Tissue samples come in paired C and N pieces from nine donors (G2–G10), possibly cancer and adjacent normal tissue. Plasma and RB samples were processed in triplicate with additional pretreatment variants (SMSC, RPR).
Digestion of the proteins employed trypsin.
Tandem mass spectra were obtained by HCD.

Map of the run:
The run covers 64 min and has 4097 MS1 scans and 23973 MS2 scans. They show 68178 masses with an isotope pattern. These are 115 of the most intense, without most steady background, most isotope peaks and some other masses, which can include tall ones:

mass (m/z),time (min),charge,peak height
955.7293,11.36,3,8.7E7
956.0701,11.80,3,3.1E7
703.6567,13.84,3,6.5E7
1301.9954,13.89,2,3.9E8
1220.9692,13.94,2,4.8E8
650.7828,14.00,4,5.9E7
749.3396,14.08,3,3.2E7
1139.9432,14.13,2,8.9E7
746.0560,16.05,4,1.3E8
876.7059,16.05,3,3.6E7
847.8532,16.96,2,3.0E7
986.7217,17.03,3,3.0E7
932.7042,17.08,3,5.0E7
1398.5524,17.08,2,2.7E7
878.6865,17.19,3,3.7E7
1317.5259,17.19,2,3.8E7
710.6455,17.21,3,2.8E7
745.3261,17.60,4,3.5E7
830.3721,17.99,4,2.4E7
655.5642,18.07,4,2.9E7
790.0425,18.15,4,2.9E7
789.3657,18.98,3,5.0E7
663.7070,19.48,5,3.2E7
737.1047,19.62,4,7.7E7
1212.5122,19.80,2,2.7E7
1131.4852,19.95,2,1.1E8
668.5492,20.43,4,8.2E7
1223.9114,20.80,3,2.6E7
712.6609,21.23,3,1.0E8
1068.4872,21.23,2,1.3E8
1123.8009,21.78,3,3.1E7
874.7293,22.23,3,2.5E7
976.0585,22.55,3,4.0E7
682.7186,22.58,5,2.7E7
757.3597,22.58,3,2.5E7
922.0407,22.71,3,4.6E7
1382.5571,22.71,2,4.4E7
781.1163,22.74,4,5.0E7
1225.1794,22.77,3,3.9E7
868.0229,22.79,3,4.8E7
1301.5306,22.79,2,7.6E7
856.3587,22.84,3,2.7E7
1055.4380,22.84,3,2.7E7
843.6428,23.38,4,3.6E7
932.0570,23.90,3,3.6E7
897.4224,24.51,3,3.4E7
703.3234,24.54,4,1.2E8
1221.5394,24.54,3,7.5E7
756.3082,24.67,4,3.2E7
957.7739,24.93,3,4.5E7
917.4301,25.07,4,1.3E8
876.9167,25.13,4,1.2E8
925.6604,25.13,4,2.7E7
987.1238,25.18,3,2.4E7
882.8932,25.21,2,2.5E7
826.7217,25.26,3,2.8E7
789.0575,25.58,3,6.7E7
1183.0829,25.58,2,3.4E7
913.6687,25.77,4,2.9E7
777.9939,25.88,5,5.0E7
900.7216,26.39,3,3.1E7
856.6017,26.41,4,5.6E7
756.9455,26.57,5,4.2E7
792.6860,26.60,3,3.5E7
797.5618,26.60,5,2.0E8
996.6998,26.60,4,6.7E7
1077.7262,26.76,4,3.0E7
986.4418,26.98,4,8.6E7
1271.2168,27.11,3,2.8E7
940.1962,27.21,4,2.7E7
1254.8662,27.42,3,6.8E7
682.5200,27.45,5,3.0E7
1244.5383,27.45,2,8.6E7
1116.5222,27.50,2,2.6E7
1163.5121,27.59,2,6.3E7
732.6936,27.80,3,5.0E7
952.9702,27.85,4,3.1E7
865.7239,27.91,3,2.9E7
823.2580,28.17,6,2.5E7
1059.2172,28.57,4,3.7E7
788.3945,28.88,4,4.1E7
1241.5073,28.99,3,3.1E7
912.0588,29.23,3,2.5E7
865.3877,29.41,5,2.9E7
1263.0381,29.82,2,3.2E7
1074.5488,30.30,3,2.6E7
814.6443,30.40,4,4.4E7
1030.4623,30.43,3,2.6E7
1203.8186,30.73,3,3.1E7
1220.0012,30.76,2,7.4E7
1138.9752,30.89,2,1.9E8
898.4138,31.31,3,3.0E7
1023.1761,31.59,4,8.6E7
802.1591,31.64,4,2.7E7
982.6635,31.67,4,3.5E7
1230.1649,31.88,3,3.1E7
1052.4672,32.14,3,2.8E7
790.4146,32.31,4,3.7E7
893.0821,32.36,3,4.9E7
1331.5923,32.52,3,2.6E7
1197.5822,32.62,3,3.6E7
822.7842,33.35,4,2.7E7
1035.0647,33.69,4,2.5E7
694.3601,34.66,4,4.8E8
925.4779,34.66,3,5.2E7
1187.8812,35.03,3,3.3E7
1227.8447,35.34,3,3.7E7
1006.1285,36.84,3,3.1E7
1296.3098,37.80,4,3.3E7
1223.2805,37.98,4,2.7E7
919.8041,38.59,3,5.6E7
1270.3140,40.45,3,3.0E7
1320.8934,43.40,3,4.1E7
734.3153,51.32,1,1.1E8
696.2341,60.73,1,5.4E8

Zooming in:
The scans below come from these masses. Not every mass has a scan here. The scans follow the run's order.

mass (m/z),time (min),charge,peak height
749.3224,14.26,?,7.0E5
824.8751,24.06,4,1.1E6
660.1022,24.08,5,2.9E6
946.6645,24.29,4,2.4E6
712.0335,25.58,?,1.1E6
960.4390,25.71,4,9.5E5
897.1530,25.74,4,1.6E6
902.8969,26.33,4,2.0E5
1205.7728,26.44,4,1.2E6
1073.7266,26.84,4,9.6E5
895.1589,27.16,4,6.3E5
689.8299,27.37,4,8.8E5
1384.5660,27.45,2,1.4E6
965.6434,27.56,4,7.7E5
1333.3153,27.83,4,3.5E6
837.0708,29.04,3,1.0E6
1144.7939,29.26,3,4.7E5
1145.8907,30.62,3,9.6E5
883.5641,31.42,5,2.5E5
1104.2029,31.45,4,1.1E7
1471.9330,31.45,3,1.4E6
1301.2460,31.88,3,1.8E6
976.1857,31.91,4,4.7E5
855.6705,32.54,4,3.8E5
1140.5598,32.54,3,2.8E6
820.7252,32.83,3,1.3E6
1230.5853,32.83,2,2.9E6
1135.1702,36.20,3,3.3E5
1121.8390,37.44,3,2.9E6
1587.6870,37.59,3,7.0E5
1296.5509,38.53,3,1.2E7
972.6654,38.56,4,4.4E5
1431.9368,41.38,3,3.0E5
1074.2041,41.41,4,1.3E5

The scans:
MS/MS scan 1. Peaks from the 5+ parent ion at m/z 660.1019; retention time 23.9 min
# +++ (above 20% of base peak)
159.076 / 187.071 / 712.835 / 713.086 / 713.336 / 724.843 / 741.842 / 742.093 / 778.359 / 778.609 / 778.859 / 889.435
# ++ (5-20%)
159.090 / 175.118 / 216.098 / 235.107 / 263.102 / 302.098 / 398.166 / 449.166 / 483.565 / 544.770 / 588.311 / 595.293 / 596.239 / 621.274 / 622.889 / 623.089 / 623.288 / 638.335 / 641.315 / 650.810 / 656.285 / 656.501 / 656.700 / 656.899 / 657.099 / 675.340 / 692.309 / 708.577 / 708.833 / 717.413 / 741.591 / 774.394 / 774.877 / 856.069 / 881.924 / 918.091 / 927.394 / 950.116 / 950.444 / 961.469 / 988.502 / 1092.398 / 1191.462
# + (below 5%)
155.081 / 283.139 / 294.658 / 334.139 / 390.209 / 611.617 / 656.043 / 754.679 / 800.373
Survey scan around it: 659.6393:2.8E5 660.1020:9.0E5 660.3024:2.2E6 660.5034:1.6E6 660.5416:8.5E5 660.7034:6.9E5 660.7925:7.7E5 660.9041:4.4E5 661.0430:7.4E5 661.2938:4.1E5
Candidate sequences:
* GEFDPGQDTYQHPPKDSSGQHVDVSPTSQR: good
What each peak is:
m/z 175.118: y1
m/z 390.209: y3
m/z 588.311: y5
m/z 294.658: y5(2+)
m/z 675.340: y6
m/z 889.435: y8
m/z 988.502: y9
m/z 800.373: y15(2+)
m/z 961.469: y18(2+)
m/z 641.315: y18(3+)
m/z 856.069: y23(3+)
m/z 950.116: y26(3+)
m/z 622.889: y28(5+)
m/z 187.071: b2
m/z 334.139: b3
m/z 449.166: b4
m/z 159.076: a2
m/z 656.501: precursor-H2O(5+)
m/z 656.700: precursor-NH3(5+)
m/z 283.139: int(PGQ)
m/z 398.166: int(DPGQ)
m/z 623.089: y28(5+) iso1
m/z 623.288: y28(5+) iso2
m/z 656.899: precursor-NH3(5+) iso1
m/z 657.099: precursor-NH3(5+) iso2
m/z 950.444: y26(3+) iso1

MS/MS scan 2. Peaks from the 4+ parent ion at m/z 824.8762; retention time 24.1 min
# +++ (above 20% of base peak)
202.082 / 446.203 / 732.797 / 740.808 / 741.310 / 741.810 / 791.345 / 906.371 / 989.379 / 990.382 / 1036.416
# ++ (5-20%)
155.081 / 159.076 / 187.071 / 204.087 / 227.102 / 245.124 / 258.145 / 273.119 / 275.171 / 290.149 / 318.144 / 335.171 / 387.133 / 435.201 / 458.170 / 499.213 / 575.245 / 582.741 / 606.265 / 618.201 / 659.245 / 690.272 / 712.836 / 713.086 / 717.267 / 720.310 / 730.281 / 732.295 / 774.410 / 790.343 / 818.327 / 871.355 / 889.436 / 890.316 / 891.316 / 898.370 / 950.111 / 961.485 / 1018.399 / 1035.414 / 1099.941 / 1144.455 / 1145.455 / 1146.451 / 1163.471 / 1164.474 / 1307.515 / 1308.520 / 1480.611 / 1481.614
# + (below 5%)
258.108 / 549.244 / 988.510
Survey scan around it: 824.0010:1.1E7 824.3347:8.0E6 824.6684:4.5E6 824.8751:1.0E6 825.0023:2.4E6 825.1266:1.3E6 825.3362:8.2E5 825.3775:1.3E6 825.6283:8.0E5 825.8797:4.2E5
The same neutral mass as scan 1, at another charge and at about the same time. The peaks in common include scan 1's b2, y8, y9 and y26(3+).
Candidate sequences:
* GEFDPGQDTYQHPPKDSSGQHVDVSPTSQR: tentative
What each peak is:
m/z 774.410: y7
m/z 889.436: y8
m/z 988.510: y9
m/z 950.111: y26(3+)
m/z 187.071: b2
m/z 159.076: a2
Probable co-eluting peptide: SGGAPEC(cam)AC(cam)VPGYQEDANGNC(cam)QK (3+, m/z 823.67): b3 202.082, b4 273.119, y2 275.171, y3 435.201, b6 499.213, y4 549.244, y5 606.265, b7 659.245, y6 720.310, b8 730.281, y7 791.345, b9 890.316, y8 906.371, b10 989.379, y9 1035.414, y10 1163.471, y13 1480.611

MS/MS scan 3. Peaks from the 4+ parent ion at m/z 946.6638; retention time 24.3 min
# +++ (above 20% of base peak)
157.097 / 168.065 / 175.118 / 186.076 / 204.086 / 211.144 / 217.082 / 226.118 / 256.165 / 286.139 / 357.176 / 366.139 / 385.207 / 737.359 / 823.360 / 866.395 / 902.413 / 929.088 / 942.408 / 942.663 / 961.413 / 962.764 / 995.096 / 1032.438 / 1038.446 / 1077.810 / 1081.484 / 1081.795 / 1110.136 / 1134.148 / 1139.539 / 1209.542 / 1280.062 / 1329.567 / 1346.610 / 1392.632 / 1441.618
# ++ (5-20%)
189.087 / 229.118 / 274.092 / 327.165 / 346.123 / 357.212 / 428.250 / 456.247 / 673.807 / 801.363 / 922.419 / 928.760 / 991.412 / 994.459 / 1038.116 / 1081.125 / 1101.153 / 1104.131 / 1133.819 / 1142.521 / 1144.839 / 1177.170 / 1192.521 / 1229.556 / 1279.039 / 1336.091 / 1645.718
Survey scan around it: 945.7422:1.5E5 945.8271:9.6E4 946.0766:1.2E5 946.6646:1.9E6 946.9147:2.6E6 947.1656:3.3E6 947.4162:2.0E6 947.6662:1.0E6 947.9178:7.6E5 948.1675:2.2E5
Candidate sequences:
* VGVEASEETPQTSSSS(ph)ARPGTPSDHQSQEASQFER: speculative
* VGVEASEETPQTSSS(ph)SARPGTPSDHQSQEASQFER: speculative
* VGVEASEETPQTSSSSARPGT(ph)PSDHQSQEASQFER: speculative
* VGVEASEETPQTSS(ph)SSARPGTPSDHQSQEASQFER: speculative
The site of the modification is ambiguous.
What each peak is for the leading candidate:
m/z 175.118: y1
m/z 226.118: y3(2+)
m/z 737.359: y6
m/z 866.395: y7
m/z 994.459: y8
m/z 1081.484: y9
m/z 1209.542: y10
m/z 1346.610: y11
m/z 673.807: y11(2+)
m/z 1645.718: y14
m/z 823.360: y14(2+)
m/z 1441.618: y26(2+)
m/z 961.413: y26(3+)
m/z 995.096: y27(3+)
m/z 1038.116: y28(3+)
m/z 1081.125: y29(3+)
m/z 1110.136: y30(3+)
m/z 1133.819: y31(3+)
m/z 157.097: b2
m/z 256.165: b3
m/z 385.207: b4
m/z 456.247: b5
m/z 801.363: b8
m/z 902.413: b9
m/z 942.408: b18(2+)
m/z 1192.521: y10-NH3
m/z 1329.567: y11-NH3
m/z 1142.521: y21-H3PO4(2+)
m/z 1229.556: y23-H3PO4(2+)
m/z 1280.062: y24-H3PO4(2+)
m/z 1392.632: y26-H3PO4(2+)
m/z 1279.039: b25-H2O(2+)
m/z 357.212: a4
m/z 428.250: a5
m/z 189.087: int(TS)
m/z 217.082: int(SE)
m/z 229.118: int(VE)
m/z 286.139: int(GVE)
m/z 327.165: int(TPQ)
m/z 346.123: int(SEE)
m/z 357.176: int(GVEA)
m/z 1038.446: y28(3+) iso1
m/z 1134.148: y31(3+) iso1

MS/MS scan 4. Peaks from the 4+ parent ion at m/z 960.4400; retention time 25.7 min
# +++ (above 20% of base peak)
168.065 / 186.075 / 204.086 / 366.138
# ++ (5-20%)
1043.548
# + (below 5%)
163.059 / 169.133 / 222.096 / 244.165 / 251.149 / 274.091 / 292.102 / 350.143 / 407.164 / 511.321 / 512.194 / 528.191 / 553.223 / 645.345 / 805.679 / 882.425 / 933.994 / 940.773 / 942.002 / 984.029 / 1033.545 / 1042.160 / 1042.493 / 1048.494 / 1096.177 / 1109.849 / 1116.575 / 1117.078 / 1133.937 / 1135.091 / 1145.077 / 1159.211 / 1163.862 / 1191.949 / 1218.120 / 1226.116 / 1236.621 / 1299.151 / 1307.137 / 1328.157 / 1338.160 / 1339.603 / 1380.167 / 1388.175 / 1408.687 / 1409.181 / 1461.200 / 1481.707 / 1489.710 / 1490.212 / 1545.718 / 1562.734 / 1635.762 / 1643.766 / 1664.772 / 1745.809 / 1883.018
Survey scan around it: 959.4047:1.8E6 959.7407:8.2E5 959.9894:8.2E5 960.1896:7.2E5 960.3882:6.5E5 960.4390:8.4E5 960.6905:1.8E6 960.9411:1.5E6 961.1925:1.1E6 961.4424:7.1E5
Candidate sequences: unknown

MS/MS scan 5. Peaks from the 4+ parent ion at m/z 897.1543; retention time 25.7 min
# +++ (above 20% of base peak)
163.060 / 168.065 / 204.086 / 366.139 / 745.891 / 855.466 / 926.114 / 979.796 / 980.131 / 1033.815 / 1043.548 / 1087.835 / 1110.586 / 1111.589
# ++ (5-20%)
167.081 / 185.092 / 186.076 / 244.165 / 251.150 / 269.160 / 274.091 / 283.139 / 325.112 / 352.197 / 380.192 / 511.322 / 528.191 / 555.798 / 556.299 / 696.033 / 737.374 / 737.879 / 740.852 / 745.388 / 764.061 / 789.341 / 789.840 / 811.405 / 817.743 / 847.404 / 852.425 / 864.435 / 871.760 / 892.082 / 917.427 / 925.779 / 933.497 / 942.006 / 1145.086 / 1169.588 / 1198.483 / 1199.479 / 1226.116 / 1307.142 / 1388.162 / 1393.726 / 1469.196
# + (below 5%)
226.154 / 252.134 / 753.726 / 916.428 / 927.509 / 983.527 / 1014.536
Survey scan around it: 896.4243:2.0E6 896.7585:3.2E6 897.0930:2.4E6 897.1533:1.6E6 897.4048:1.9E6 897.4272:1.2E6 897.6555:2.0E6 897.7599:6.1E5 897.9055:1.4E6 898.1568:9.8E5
Candidate sequences:
* LHINHNN(HexNAc2Hex8)LTESVGPLPK: good
What each peak is:
m/z 244.165: y2
m/z 511.322: y5
m/z 927.509: y9
m/z 251.150: b2
m/z 226.154: y2-H2O
m/z 1169.588: b10-NH3
m/z 168.065: oxonium HexNAc-2H2O
m/z 186.076: oxonium HexNAc-H2O
m/z 204.086: oxonium HexNAc
m/z 366.139: oxonium HexHexNAc
m/z 528.191: oxonium Hex2HexNAc
m/z 696.033: Y1(3+)
m/z 817.743: Y3(3+)
m/z 871.760: Y4(3+)
m/z 925.779: Y5(3+)
m/z 942.006: Y0(2+)
m/z 1043.548: Y1(2+)
m/z 1145.086: Y2(2+)
m/z 1226.116: Y3(2+)
m/z 1307.142: Y4(2+)
m/z 1388.162: Y5(2+)
m/z 926.114: Y5(3+) iso1

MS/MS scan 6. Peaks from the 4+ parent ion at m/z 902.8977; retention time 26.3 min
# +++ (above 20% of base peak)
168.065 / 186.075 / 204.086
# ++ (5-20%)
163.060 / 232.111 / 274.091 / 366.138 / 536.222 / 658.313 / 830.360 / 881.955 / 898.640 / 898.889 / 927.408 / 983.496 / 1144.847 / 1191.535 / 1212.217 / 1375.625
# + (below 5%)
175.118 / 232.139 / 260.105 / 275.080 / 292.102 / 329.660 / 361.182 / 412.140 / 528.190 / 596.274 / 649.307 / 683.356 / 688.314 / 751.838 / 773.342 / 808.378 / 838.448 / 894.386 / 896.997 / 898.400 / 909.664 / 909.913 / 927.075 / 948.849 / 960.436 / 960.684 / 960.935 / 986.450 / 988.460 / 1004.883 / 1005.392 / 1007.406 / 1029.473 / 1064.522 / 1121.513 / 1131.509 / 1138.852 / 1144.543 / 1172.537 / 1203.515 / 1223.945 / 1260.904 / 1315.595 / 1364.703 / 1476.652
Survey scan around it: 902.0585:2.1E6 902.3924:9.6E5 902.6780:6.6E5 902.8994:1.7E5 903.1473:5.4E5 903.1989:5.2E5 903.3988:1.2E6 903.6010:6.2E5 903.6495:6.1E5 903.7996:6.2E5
Candidate sequences:
* THFHGPGPGLGDSGGQLGSSAAEGSGSGC(cam)GVGDPAEEGR: good
What each peak is:
m/z 175.118: y1
m/z 232.139: y2
m/z 361.182: y3
m/z 658.313: y6
m/z 329.660: y6(2+)
m/z 773.342: y7
m/z 830.360: y8
m/z 986.450: y10
m/z 751.838: b16(2+)
m/z 808.378: b17(2+)
m/z 1131.509: b25(2+)
m/z 927.075: b31(3+)
m/z 898.400: precursor-H2O(4+)
m/z 898.640: precursor-NH3(4+)
m/z 898.889: precursor-NH3(4+) iso1
m/z 927.408: b31(3+) iso1

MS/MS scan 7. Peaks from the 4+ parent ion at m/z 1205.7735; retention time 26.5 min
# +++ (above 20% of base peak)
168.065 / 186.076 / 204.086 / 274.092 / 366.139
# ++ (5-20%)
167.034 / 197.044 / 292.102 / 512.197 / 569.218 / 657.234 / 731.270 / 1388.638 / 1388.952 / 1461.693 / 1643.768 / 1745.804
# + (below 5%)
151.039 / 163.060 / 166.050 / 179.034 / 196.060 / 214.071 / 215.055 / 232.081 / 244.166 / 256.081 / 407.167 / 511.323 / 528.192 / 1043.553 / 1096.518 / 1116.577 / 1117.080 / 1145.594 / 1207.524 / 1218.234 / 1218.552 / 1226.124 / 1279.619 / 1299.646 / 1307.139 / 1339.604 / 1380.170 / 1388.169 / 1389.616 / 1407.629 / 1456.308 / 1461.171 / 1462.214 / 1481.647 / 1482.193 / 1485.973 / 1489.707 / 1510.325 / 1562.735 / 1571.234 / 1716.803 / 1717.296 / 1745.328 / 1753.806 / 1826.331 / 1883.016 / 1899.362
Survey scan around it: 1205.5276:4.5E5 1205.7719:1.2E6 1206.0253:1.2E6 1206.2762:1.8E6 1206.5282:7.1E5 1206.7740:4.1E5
Candidate sequences: no peptide assigned

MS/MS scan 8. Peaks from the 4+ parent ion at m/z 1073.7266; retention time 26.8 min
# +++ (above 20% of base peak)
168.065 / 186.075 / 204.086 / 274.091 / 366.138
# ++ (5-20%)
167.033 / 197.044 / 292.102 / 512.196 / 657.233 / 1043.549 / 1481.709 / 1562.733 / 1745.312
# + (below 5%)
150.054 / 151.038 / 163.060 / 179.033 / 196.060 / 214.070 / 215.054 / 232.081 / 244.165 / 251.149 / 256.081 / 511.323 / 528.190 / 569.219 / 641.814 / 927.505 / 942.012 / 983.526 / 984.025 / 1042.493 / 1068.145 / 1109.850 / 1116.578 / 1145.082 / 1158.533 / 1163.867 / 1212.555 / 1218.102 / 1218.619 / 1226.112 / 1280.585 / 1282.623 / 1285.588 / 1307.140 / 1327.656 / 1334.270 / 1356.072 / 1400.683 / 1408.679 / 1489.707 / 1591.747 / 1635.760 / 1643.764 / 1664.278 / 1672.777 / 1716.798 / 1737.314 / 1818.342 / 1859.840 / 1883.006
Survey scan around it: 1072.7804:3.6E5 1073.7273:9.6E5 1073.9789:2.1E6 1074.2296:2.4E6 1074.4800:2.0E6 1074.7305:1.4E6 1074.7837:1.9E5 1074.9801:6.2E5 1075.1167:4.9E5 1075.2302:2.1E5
Candidate sequences:
* LHINHNNLTESVGPLPK with an N-glycan of about 2409 Da, composition not settled: good
What each peak is:
m/z 244.165: y2
m/z 511.323: y5
m/z 927.505: y9
m/z 251.149: b2
m/z 168.065: oxonium HexNAc-2H2O
m/z 186.075: oxonium HexNAc-H2O
m/z 204.086: oxonium HexNAc
m/z 274.091: oxonium NeuAc-H2O
m/z 292.102: oxonium NeuAc
m/z 366.138: oxonium HexHexNAc
m/z 512.196: oxonium HexHexNAcFuc
m/z 528.190: oxonium Hex2HexNAc
m/z 657.233: oxonium HexHexNAcNeuAc
m/z 942.012: Y0(2+)
m/z 1043.549: Y1(2+)
m/z 1116.578: Y1+Fuc(2+)
m/z 1145.082: Y2(2+)
m/z 1218.102: Y2+Fuc(2+)
m/z 1226.112: Y3(2+)
m/z 1307.140: Y4(2+)
m/z 1883.006: Y0

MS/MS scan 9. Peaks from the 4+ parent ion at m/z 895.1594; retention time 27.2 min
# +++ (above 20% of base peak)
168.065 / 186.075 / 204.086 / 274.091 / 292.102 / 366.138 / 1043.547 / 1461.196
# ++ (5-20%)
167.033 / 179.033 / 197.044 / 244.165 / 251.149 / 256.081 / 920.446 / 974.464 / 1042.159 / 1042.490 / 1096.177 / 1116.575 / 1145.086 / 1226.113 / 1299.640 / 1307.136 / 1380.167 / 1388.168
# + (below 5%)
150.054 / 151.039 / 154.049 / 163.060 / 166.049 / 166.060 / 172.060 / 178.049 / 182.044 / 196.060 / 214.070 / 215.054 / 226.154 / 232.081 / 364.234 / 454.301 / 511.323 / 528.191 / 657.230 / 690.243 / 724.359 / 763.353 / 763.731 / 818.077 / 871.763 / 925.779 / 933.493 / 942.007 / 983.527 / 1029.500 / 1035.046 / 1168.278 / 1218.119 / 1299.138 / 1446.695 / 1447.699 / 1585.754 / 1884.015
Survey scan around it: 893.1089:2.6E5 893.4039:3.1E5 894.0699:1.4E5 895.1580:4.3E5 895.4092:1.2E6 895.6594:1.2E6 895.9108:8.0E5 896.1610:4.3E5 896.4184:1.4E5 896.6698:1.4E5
Candidate sequences:
* LHINHNN(HexNAc3Hex4Fuc1NeuAc1)LTESVGPLPK: good
What each peak is:
m/z 244.165: y2
m/z 454.301: y4
m/z 511.323: y5
m/z 251.149: b2
m/z 364.234: b3
m/z 226.154: y2-H2O
m/z 168.065: oxonium HexNAc-2H2O
m/z 186.075: oxonium HexNAc-H2O
m/z 204.086: oxonium HexNAc
m/z 274.091: oxonium NeuAc-H2O
m/z 292.102: oxonium NeuAc
m/z 366.138: oxonium HexHexNAc
m/z 528.191: oxonium Hex2HexNAc
m/z 657.230: oxonium HexHexNAcNeuAc
m/z 763.731: Y2(3+)
m/z 871.763: Y4(3+)
m/z 925.779: Y5(3+)
m/z 942.007: Y0(2+)
m/z 1043.547: Y1(2+)
m/z 1116.575: Y1+Fuc(2+)
m/z 1145.086: Y2(2+)
m/z 1218.119: Y2+Fuc(2+)
m/z 1226.113: Y3(2+)
m/z 1307.136: Y4(2+)
m/z 1388.168: Y5(2+)

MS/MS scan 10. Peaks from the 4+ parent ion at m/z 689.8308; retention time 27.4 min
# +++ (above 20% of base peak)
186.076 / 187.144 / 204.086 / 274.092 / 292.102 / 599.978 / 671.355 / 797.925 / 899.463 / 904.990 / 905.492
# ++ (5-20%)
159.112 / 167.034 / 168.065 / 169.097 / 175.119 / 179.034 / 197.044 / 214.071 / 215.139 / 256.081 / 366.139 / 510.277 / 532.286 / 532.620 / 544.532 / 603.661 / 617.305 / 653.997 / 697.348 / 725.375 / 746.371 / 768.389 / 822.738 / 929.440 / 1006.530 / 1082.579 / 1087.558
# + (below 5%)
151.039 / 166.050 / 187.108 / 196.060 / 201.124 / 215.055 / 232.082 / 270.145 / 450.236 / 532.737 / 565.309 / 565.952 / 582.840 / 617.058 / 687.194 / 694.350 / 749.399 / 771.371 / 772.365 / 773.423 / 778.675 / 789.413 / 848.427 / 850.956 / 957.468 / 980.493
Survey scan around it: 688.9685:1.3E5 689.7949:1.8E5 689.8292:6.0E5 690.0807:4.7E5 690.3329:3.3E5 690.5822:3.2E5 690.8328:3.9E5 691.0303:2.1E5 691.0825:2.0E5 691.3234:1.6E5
Candidate sequences: no confident match

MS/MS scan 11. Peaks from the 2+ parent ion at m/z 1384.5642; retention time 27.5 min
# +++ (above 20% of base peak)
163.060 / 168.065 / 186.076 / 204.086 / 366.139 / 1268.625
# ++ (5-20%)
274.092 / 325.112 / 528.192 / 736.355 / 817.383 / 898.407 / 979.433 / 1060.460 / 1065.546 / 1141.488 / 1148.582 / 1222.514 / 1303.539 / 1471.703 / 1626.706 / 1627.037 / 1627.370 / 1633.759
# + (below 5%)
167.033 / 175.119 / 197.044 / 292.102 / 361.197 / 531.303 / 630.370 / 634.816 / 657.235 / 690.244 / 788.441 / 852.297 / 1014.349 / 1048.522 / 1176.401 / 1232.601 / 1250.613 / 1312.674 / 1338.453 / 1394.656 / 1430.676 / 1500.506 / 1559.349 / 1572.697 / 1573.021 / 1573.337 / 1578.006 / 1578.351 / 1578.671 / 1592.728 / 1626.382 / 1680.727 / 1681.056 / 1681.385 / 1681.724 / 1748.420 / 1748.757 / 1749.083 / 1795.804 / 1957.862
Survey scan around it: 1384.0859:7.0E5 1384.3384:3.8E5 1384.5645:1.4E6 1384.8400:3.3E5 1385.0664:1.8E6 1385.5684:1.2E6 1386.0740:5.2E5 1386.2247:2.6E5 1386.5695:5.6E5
Candidate sequences:
* YNGTVGLWR, glycosylated (about 1703 Da of glycan, composition uncertain): good
What each peak is:
m/z 175.119: y1
m/z 361.197: y2
m/z 531.303: y4
m/z 630.370: y5
m/z 788.441: y7
m/z 168.065: oxonium HexNAc-2H2O
m/z 186.076: oxonium HexNAc-H2O
m/z 204.086: oxonium HexNAc
m/z 366.139: oxonium HexHexNAc
m/z 528.192: oxonium Hex2HexNAc
m/z 634.816: Y1(2+)
m/z 736.355: Y2(2+)
m/z 817.383: Y3(2+)
m/z 898.407: Y4(2+)
m/z 979.433: Y5(2+)
m/z 1065.546: Y0
m/z 1268.625: Y1
m/z 1471.703: Y2
m/z 1633.759: Y3
m/z 1795.804: Y4
m/z 1957.862: Y5

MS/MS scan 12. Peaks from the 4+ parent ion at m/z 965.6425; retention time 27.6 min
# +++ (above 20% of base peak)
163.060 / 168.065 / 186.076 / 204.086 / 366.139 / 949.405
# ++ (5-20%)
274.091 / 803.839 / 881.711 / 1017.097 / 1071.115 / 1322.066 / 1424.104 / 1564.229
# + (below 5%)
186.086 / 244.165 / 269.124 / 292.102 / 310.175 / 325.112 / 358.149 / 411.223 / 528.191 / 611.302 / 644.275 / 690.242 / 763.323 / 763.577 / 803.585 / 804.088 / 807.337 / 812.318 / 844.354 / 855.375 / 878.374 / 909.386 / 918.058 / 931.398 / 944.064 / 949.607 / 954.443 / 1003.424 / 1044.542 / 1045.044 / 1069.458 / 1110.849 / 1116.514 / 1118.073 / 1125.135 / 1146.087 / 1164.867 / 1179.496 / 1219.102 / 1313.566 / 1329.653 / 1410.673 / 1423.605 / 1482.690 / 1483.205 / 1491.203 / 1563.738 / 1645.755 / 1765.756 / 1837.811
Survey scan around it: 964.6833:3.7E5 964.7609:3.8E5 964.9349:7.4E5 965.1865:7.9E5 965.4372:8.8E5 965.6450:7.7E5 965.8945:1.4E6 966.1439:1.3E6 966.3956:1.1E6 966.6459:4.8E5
Candidate sequences:
* NATYGHYAPGEEFHDVEDAETYK plus an N-glycan near 1216 Da; its composition is open: good
What each peak is:
m/z 310.175: y2
m/z 411.223: y3
m/z 611.302: y5
m/z 855.375: y7
m/z 954.443: y8
m/z 1069.458: y9
m/z 1765.756: y15
m/z 186.086: b2
m/z 644.275: b6
m/z 807.337: b7
m/z 878.374: b8
m/z 269.124: b3-H2O
m/z 168.065: oxonium HexNAc-2H2O
m/z 186.076: oxonium HexNAc-H2O
m/z 204.086: oxonium HexNAc
m/z 366.139: oxonium HexHexNAc
m/z 528.191: oxonium Hex2HexNAc
m/z 803.585: Y3(4+)
m/z 881.711: Y0(3+)
m/z 949.405: Y1(3+)
m/z 1017.097: Y2(3+)
m/z 1071.115: Y3(3+)
m/z 1125.135: Y4(3+)
m/z 1322.066: Y0(2+)
m/z 1423.605: Y1(2+)
m/z 358.149: int(YGH)
m/z 803.839: Y3(4+) iso1
m/z 804.088: Y3(4+) iso2
m/z 1424.104: Y1(2+) iso1

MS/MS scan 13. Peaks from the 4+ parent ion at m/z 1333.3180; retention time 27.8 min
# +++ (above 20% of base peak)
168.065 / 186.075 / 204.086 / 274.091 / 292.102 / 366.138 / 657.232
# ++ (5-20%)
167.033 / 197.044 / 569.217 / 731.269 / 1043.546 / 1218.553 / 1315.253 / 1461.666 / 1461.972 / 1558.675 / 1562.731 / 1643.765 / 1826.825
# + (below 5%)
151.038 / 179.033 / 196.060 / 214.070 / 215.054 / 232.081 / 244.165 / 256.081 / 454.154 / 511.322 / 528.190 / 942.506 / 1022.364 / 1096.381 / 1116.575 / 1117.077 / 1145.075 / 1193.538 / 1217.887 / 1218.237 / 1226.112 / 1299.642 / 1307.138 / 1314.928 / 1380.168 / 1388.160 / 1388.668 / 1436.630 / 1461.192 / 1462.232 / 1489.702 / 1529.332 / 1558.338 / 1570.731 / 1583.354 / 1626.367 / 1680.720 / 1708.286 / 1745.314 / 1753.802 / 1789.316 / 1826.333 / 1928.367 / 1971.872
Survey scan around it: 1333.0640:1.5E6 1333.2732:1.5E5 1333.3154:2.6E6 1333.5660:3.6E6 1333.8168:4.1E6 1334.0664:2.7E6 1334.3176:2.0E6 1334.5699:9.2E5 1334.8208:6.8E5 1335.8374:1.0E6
Candidate sequences: no confident match

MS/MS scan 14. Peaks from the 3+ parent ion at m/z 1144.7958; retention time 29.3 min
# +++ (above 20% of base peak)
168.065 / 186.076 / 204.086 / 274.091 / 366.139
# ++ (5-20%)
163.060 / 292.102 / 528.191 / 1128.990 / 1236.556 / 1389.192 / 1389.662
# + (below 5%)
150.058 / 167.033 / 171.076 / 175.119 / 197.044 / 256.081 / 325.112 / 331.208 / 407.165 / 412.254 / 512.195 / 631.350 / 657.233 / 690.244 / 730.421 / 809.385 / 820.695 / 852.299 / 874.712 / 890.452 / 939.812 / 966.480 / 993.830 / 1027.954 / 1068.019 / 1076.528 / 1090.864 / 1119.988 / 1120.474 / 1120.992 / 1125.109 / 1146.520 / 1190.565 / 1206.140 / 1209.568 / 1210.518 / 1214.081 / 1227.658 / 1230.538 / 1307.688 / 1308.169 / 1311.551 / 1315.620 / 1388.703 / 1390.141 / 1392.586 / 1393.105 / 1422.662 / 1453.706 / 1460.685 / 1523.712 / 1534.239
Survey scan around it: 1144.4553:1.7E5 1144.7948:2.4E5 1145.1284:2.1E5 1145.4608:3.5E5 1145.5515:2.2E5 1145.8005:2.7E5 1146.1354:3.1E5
Candidate sequences:
* QC(cam)NQTSVC(cam)WC(cam)VNSVGVR carrying about 1378 Da of N-glycan of unsettled composition: good
What each peak is:
m/z 175.119: y1
m/z 331.208: y3
m/z 631.350: y6
m/z 730.421: y7
m/z 890.452: y8
m/z 1076.528: y9
m/z 1236.556: y10
m/z 1422.662: y12
m/z 1523.712: y13
m/z 168.065: oxonium HexNAc-2H2O
m/z 186.076: oxonium HexNAc-H2O
m/z 204.086: oxonium HexNAc
m/z 366.139: oxonium HexHexNAc
m/z 528.191: oxonium Hex2HexNAc
m/z 820.695: Y2(3+)
m/z 874.712: Y3(3+)
m/z 1128.990: Y1(2+)
m/z 1230.538: Y2(2+)
m/z 1311.551: Y3(2+)
m/z 1392.586: Y4(2+)

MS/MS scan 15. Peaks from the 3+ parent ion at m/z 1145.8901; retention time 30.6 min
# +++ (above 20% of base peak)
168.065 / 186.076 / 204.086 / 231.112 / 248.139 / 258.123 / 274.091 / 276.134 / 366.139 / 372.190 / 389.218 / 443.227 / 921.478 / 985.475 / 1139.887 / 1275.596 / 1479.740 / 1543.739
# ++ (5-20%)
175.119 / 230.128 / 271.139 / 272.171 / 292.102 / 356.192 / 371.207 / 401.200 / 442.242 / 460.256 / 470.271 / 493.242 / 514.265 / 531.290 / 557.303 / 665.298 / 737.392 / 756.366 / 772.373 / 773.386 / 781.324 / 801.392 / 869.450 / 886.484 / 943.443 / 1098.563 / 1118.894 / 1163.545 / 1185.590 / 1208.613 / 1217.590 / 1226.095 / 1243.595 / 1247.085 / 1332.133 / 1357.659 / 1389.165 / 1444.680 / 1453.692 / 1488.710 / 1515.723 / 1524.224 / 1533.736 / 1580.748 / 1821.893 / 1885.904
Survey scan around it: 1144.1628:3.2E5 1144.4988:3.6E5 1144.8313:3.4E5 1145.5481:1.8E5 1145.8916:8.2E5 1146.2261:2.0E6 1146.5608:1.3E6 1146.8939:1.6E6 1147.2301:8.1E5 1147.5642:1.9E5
Candidate sequences:
* QFIAAQNLGPASGHGTPASSPSSSSLPSPM(ox)SPTPR: firm
What each peak is:
m/z 175.119: y1
m/z 272.171: y2
m/z 470.271: y4
m/z 557.303: y5
m/z 801.392: y7
m/z 401.200: y7(2+)
m/z 985.475: y9
m/z 493.242: y9(2+)
m/z 1098.563: y10
m/z 1185.590: y11
m/z 1543.739: y15
m/z 772.373: y15(2+)
m/z 1885.904: y19
m/z 943.443: y19(2+)
m/z 1247.085: y26(2+)
m/z 1275.596: y27(2+)
m/z 1332.133: y28(2+)
m/z 1389.165: y29(2+)
m/z 1488.710: y31(2+)
m/z 1524.224: y32(2+)
m/z 276.134: b2
m/z 389.218: b3
m/z 460.256: b4
m/z 531.290: b5
m/z 773.386: b7
m/z 886.484: b8
m/z 1226.095: b26(2+)
m/z 356.192: y3-NH3
m/z 737.392: y7-CH4SO
m/z 921.478: y9-CH4SO
m/z 1479.740: y15-CH4SO
m/z 1821.893: y19-CH4SO
m/z 1243.595: y27-CH4SO(2+)
m/z 1444.680: y30-NH3(2+)
m/z 1515.723: y32-NH3(2+)
m/z 258.123: b2-H2O
m/z 371.207: b3-H2O
m/z 372.190: b3-NH3
m/z 442.242: b4-H2O
m/z 443.227: b4-NH3
m/z 514.265: b5-NH3
m/z 756.366: b7-NH3
m/z 869.450: b8-NH3
m/z 1533.736: b16-NH3
m/z 1217.590: b26-NH3(2+)
m/z 1357.659: b29-H2O(2+)
m/z 248.139: a2
m/z 1139.887: precursor-H2O(3+)
m/z 271.139: int(AAQ)

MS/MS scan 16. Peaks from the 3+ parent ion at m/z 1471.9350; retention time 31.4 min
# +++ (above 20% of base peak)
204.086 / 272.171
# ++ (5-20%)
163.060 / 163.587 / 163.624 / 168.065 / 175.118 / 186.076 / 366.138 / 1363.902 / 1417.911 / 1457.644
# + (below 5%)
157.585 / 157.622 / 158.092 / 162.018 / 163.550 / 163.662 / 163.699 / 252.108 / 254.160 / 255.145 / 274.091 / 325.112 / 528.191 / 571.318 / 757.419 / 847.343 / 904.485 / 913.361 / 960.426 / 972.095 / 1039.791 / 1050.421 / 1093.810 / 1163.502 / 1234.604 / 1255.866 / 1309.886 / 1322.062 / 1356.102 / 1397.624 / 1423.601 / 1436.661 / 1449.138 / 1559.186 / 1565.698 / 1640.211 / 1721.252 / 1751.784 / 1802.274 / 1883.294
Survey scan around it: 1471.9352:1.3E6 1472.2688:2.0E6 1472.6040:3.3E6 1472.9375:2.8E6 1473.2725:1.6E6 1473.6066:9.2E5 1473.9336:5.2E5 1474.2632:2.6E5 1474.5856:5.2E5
Candidate sequences:
* HNN(HexNAc2Hex8)DTQHIWESDSNEFSVIADPR: good
What each peak is:
m/z 175.118: y1
m/z 272.171: y2
m/z 571.318: y5
m/z 757.419: y7
m/z 904.485: y8
m/z 1234.604: y11
m/z 1436.661: y13
m/z 1565.698: y14
m/z 1751.784: y15
m/z 252.108: b2
m/z 847.343: b7
m/z 960.426: b8
m/z 158.092: y1-NH3
m/z 254.160: y2-H2O
m/z 255.145: y2-NH3
m/z 168.065: oxonium HexNAc-2H2O
m/z 186.076: oxonium HexNAc-H2O
m/z 204.086: oxonium HexNAc
m/z 366.138: oxonium HexHexNAc
m/z 528.191: oxonium Hex2HexNAc
m/z 972.095: Y1(3+)
m/z 1039.791: Y2(3+)
m/z 1093.810: Y3(3+)
m/z 1356.102: Y0(2+)
m/z 1457.644: Y1(2+)
m/z 1559.186: Y2(2+)
m/z 1640.211: Y3(2+)
m/z 1802.274: Y5(2+)

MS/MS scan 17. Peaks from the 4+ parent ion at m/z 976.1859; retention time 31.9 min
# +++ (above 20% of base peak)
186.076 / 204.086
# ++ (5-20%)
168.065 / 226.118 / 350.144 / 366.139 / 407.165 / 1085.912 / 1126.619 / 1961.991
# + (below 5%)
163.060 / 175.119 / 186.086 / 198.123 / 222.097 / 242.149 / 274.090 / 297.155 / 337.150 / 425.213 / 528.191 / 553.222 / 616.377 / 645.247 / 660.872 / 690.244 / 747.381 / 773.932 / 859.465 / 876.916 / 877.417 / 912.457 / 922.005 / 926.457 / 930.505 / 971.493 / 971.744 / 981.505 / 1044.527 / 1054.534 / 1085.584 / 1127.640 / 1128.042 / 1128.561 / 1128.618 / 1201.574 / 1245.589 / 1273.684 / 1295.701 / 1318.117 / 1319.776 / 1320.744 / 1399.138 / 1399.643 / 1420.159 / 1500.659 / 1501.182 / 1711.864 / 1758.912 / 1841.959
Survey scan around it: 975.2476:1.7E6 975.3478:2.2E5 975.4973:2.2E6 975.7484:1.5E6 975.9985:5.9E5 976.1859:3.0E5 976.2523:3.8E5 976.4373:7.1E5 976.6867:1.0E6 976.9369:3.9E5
Candidate sequences:
* NGSGAVFPVAGADVQTLR plus an N-glycan near 2143 Da; its composition is open: good
What each peak is:
m/z 175.119: y1
m/z 616.377: y5
m/z 859.465: y8
m/z 930.505: y9
m/z 1126.619: y11
m/z 1273.684: y12
m/z 168.065: oxonium HexNAc-2H2O
m/z 186.076: oxonium HexNAc-H2O
m/z 204.086: oxonium HexNAc
m/z 366.139: oxonium HexHexNAc
m/z 528.191: oxonium Hex2HexNAc
m/z 981.505: Y1(2+)
m/z 1054.534: Y1+Fuc(2+)
m/z 1758.912: Y0
m/z 1961.991: Y1

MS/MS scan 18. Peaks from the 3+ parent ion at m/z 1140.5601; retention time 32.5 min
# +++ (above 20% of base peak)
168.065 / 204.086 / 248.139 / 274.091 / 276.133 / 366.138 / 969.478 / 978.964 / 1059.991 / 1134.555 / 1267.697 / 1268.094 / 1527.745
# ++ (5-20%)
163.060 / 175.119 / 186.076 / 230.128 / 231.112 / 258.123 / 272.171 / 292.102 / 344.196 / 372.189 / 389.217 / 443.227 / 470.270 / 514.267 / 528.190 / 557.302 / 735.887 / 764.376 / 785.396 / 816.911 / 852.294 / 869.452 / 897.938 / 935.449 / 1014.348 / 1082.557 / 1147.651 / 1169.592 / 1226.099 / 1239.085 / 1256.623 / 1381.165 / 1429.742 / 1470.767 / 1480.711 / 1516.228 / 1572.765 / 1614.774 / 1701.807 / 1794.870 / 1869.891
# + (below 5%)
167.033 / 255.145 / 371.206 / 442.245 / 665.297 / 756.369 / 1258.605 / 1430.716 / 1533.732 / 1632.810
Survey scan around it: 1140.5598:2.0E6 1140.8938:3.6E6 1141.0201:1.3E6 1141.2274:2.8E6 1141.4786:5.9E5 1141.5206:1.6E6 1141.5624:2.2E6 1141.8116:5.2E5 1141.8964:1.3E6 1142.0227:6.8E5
Against scan 15, the neutral mass is about 15.99 Da lighter. The peaks in common include scan 15's b2, b3, b26(2+), y1, y2, y4 and y5. Shifted by that mass: that scan's y7 to 785.396, y9 to 969.478, y10 to 1082.557, y11 to 1169.592, y15 to 1527.745.
Candidate sequences:
* QFIAAQNLGPASGHGTPASSPSSSSLPSPMSPTPR: firm
What each peak is:
m/z 175.119: y1
m/z 272.171: y2
m/z 470.270: y4
m/z 557.302: y5
m/z 785.396: y7
m/z 969.478: y9
m/z 1082.557: y10
m/z 1169.592: y11
m/z 1256.623: y12
m/z 1527.745: y15
m/z 764.376: y15(2+)
m/z 1614.774: y16
m/z 1701.807: y17
m/z 1869.891: y19
m/z 935.449: y19(2+)
m/z 1239.085: y26(2+)
m/z 1381.165: y29(2+)
m/z 1480.711: y31(2+)
m/z 1516.228: y32(2+)
m/z 1572.765: y33(2+)
m/z 276.133: b2
m/z 389.217: b3
m/z 1226.099: b26(2+)
m/z 255.145: y2-NH3
m/z 258.123: b2-H2O
m/z 371.206: b3-H2O
m/z 372.189: b3-NH3
m/z 442.245: b4-H2O
m/z 443.227: b4-NH3
m/z 514.267: b5-NH3
m/z 756.369: b7-NH3
m/z 869.452: b8-NH3
m/z 1533.732: b16-NH3
m/z 248.139: a2
m/z 1134.555: precursor-H2O(3+)

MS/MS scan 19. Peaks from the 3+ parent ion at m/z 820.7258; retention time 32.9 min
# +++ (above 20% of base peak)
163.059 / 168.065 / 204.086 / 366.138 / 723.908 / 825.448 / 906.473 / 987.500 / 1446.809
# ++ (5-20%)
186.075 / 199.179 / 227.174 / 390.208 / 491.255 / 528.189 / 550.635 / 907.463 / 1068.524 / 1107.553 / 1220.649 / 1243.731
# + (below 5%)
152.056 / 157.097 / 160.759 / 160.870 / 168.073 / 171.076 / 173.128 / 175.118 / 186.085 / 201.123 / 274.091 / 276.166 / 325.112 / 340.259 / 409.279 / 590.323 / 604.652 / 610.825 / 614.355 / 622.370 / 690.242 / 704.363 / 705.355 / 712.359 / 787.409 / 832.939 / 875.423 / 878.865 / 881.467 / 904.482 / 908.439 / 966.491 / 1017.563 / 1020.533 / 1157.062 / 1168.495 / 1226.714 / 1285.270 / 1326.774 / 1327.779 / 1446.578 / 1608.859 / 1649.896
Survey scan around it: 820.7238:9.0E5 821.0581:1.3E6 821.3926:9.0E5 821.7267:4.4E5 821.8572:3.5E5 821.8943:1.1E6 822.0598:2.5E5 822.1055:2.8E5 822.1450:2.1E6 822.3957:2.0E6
Candidate sequences:
* LLLSIN(HexNAc2Hex5)VTNTR: good
What each peak is:
m/z 175.118: y1
m/z 276.166: y2
m/z 390.208: y3
m/z 491.255: y4
m/z 590.323: y5
m/z 704.363: y6
m/z 904.482: y8
m/z 1017.563: y9
m/z 227.174: b2
m/z 340.259: b3
m/z 409.279: b4-H2O
m/z 199.179: a2
m/z 168.065: oxonium HexNAc-2H2O
m/z 186.075: oxonium HexNAc-H2O
m/z 204.086: oxonium HexNAc
m/z 366.138: oxonium HexHexNAc
m/z 528.189: oxonium Hex2HexNAc
m/z 550.635: Y2(3+)
m/z 604.652: Y3(3+)
m/z 622.370: Y0(2+)
m/z 723.908: Y1(2+)
m/z 825.448: Y2(2+)
m/z 906.473: Y3(2+)
m/z 987.500: Y4(2+)
m/z 1068.524: Y5(2+)
m/z 1243.731: Y0
m/z 1446.809: Y1
m/z 1649.896: Y2
m/z 173.128: int(LS-CO)
m/z 201.123: int(LS)

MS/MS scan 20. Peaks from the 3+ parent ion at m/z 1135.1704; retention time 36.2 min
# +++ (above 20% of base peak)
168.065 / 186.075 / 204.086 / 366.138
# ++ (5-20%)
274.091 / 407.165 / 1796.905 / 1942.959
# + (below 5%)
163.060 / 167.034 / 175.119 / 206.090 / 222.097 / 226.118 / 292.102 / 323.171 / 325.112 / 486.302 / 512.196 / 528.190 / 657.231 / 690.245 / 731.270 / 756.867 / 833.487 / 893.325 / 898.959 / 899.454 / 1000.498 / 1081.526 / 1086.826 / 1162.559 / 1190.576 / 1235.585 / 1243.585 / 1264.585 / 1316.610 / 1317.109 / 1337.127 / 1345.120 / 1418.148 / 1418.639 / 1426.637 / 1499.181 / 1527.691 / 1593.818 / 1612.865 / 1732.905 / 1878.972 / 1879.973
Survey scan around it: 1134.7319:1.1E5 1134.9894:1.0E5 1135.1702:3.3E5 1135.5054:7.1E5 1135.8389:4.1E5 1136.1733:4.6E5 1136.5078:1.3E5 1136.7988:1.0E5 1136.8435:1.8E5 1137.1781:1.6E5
Candidate sequences:
* M(ox)IENGSLSFLPTLR plus an N-glycan near 1810 Da; its composition is open: good
What each peak is:
m/z 175.119: y1
m/z 486.302: y4
m/z 833.487: y7
m/z 168.065: oxonium HexNAc-2H2O
m/z 186.075: oxonium HexNAc-H2O
m/z 204.086: oxonium HexNAc
m/z 366.138: oxonium HexHexNAc
m/z 512.196: oxonium HexHexNAcFuc
m/z 528.190: oxonium Hex2HexNAc
m/z 898.959: Y1(2+)
m/z 1000.498: Y2(2+)
m/z 1081.526: Y3(2+)
m/z 1162.559: Y4(2+)
m/z 1243.585: Y5(2+)
m/z 1593.818: Y0
m/z 1796.905: Y1
m/z 1942.959: Y1+Fuc
m/z 899.454: Y1(2+) iso1

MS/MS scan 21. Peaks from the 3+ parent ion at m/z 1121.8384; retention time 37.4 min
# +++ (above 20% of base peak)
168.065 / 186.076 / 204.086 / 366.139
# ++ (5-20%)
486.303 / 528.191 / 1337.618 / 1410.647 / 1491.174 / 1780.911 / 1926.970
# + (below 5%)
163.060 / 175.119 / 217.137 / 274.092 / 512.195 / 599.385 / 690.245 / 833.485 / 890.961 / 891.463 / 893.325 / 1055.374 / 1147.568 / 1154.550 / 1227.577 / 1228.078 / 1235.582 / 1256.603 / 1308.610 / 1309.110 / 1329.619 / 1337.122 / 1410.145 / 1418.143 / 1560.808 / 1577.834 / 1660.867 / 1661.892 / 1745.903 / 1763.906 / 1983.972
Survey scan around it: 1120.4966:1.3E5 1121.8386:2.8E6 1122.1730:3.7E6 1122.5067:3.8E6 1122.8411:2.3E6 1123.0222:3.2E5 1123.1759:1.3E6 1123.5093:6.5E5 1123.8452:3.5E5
Candidate sequences:
* MIENGSLSFLPTLR carrying about 1785 Da of N-glycan of unsettled composition, taking the precursor as the M+1 isotope peak: good
What each peak is:
m/z 175.119: y1
m/z 486.303: y4
m/z 599.385: y5
m/z 833.485: y7
m/z 217.137: a2
m/z 168.065: oxonium HexNAc-2H2O
m/z 186.076: oxonium HexNAc-H2O
m/z 204.086: oxonium HexNAc
m/z 366.139: oxonium HexHexNAc
m/z 528.191: oxonium Hex2HexNAc
m/z 890.961: Y1(2+)
m/z 1154.550: Y4(2+)
m/z 1235.582: Y5(2+)
m/z 1577.834: Y0
m/z 1780.911: Y1
m/z 1983.972: Y2
m/z 891.463: Y1(2+) iso1

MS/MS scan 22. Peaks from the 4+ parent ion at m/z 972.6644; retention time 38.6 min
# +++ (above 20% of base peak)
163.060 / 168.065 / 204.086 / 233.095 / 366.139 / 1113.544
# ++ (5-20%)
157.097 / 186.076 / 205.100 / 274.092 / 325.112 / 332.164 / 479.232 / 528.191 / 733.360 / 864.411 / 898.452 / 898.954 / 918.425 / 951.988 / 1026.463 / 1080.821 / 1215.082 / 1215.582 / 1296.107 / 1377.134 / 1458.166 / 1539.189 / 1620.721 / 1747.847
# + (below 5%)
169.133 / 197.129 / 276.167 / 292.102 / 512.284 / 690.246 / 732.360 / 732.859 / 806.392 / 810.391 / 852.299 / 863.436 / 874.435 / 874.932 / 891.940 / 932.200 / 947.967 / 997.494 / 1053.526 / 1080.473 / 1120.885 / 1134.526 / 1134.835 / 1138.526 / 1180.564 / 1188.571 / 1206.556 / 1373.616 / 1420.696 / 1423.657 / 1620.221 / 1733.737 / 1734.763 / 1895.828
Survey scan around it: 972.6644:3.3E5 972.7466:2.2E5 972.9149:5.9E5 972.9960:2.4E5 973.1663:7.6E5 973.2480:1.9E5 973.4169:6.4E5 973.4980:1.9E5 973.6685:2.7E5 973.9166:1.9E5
Candidate sequences:
* TMVFPVMYLNESVHIDK, glycosylated (about 1865 Da of glycan, composition uncertain): good
What each peak is:
m/z 512.284: y4
m/z 233.095: b2
m/z 332.164: b3
m/z 479.232: b4
m/z 806.392: b7
m/z 810.391: y7-NH3
m/z 205.100: a2
m/z 168.065: oxonium HexNAc-2H2O
m/z 186.076: oxonium HexNAc-H2O
m/z 204.086: oxonium HexNAc
m/z 366.139: oxonium HexHexNAc
m/z 528.191: oxonium Hex2HexNAc
m/z 864.411: Y3(3+)
m/z 918.425: Y4(3+)
m/z 1113.544: Y1(2+)
m/z 1215.082: Y2(2+)
m/z 1296.107: Y3(2+)
m/z 1377.134: Y4(2+)
m/z 1458.166: Y5(2+)
m/z 169.133: int(PV-CO)
m/z 197.129: int(PV)
m/z 1215.582: Y2(2+) iso1

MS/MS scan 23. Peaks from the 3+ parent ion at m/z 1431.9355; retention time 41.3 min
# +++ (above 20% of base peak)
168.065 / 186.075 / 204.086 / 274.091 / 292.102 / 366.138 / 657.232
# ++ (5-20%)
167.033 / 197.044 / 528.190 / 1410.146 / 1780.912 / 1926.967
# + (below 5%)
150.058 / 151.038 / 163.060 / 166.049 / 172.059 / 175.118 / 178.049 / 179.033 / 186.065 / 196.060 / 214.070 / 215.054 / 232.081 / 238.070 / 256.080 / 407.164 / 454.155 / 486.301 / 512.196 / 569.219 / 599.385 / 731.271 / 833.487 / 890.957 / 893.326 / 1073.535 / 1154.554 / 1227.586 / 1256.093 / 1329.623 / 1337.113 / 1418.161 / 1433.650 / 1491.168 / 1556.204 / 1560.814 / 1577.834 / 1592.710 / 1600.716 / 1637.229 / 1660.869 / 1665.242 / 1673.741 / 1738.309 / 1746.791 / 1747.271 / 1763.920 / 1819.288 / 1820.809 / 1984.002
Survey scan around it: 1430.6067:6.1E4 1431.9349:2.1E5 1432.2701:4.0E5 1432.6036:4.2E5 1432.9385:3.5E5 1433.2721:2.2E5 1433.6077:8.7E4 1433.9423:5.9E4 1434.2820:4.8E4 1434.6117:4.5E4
Candidate sequences:
* MIEN(HexNAc5Hex6Fuc1NeuAc2)GSLSFLPTLR: good
What each peak is:
m/z 175.118: y1
m/z 486.301: y4
m/z 599.385: y5
m/z 833.487: y7
m/z 168.065: oxonium HexNAc-2H2O
m/z 186.075: oxonium HexNAc-H2O
m/z 204.086: oxonium HexNAc
m/z 274.091: oxonium NeuAc-H2O
m/z 292.102: oxonium NeuAc
m/z 366.138: oxonium HexHexNAc
m/z 512.196: oxonium HexHexNAcFuc
m/z 528.190: oxonium Hex2HexNAc
m/z 657.232: oxonium HexHexNAcNeuAc
m/z 890.957: Y1(2+)
m/z 1073.535: Y3(2+)
m/z 1154.554: Y4(2+)
m/z 1577.834: Y0
m/z 1780.912: Y1
m/z 1926.967: Y1+Fuc
m/z 1984.002: Y2

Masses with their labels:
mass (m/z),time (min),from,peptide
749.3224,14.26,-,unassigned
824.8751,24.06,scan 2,GEFDPGQDTYQHPPKDSSGQHVDVSPTSQR (uncertain)
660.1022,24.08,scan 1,GEFDPGQDTYQHPPKDSSGQHVDVSPTSQR
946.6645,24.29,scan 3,VGVEASEETPQTSSSS(ph)ARPGTPSDHQSQEASQFER (site uncertain)
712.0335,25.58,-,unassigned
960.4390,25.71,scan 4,unassigned
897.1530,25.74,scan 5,LHINHNN(HexNAc2Hex8)LTESVGPLPK
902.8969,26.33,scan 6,THFHGPGPGLGDSGGQLGSSAAEGSGSGC(cam)GVGDPAEEGR
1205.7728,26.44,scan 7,unassigned
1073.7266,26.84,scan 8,"LHINHNNLTESVGPLPK with an N-glycan of about 2409 Da, composition not settled"
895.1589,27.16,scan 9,LHINHNN(HexNAc3Hex4Fuc1NeuAc1)LTESVGPLPK
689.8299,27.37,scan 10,unassigned
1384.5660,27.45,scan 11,"YNGTVGLWR, glycosylated (about 1703 Da of glycan, composition uncertain)"
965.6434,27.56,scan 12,"NATYGHYAPGEEFHDVEDAETYK with an N-glycan of about 1216 Da, composition not settled"
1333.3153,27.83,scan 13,unassigned
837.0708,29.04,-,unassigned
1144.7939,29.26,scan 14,QC(cam)NQTSVC(cam)WC(cam)VNSVGVR plus an N-glycan near 1378 Da; its composition is open
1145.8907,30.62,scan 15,QFIAAQNLGPASGHGTPASSPSSSSLPSPM(ox)SPTPR
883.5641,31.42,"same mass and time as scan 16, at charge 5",HNN(HexNAc2Hex8)DTQHIWESDSNEFSVIADPR
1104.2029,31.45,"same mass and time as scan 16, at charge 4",HNN(HexNAc2Hex8)DTQHIWESDSNEFSVIADPR
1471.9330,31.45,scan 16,HNN(HexNAc2Hex8)DTQHIWESDSNEFSVIADPR
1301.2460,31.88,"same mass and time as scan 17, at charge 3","NGSGAVFPVAGADVQTLR, glycosylated (about 2143 Da of glycan, composition uncertain)"
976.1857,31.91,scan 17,"NGSGAVFPVAGADVQTLR with an N-glycan of about 2143 Da, composition not settled"
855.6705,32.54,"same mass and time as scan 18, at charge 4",QFIAAQNLGPASGHGTPASSPSSSSLPSPMSPTPR
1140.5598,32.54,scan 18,QFIAAQNLGPASGHGTPASSPSSSSLPSPMSPTPR
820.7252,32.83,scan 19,LLLSIN(HexNAc2Hex5)VTNTR
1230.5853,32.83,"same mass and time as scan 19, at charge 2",LLLSIN(HexNAc2Hex5)VTNTR
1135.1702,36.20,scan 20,M(ox)IENGSLSFLPTLR plus an N-glycan near 1810 Da; its composition is open
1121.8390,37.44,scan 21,"MIENGSLSFLPTLR with an N-glycan of about 1785 Da, composition not settled, taking the precursor as the M+1 isotope peak"
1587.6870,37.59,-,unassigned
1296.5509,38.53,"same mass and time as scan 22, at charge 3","TMVFPVMYLNESVHIDK with an N-glycan of about 1865 Da, composition not settled"
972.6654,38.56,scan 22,"TMVFPVMYLNESVHIDK, glycosylated (about 1865 Da of glycan, composition uncertain)"
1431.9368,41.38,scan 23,MIEN(HexNAc5Hex6Fuc1NeuAc2)GSLSFLPTLR
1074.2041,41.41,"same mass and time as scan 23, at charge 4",MIEN(HexNAc5Hex6Fuc1NeuAc2)GSLSFLPTLR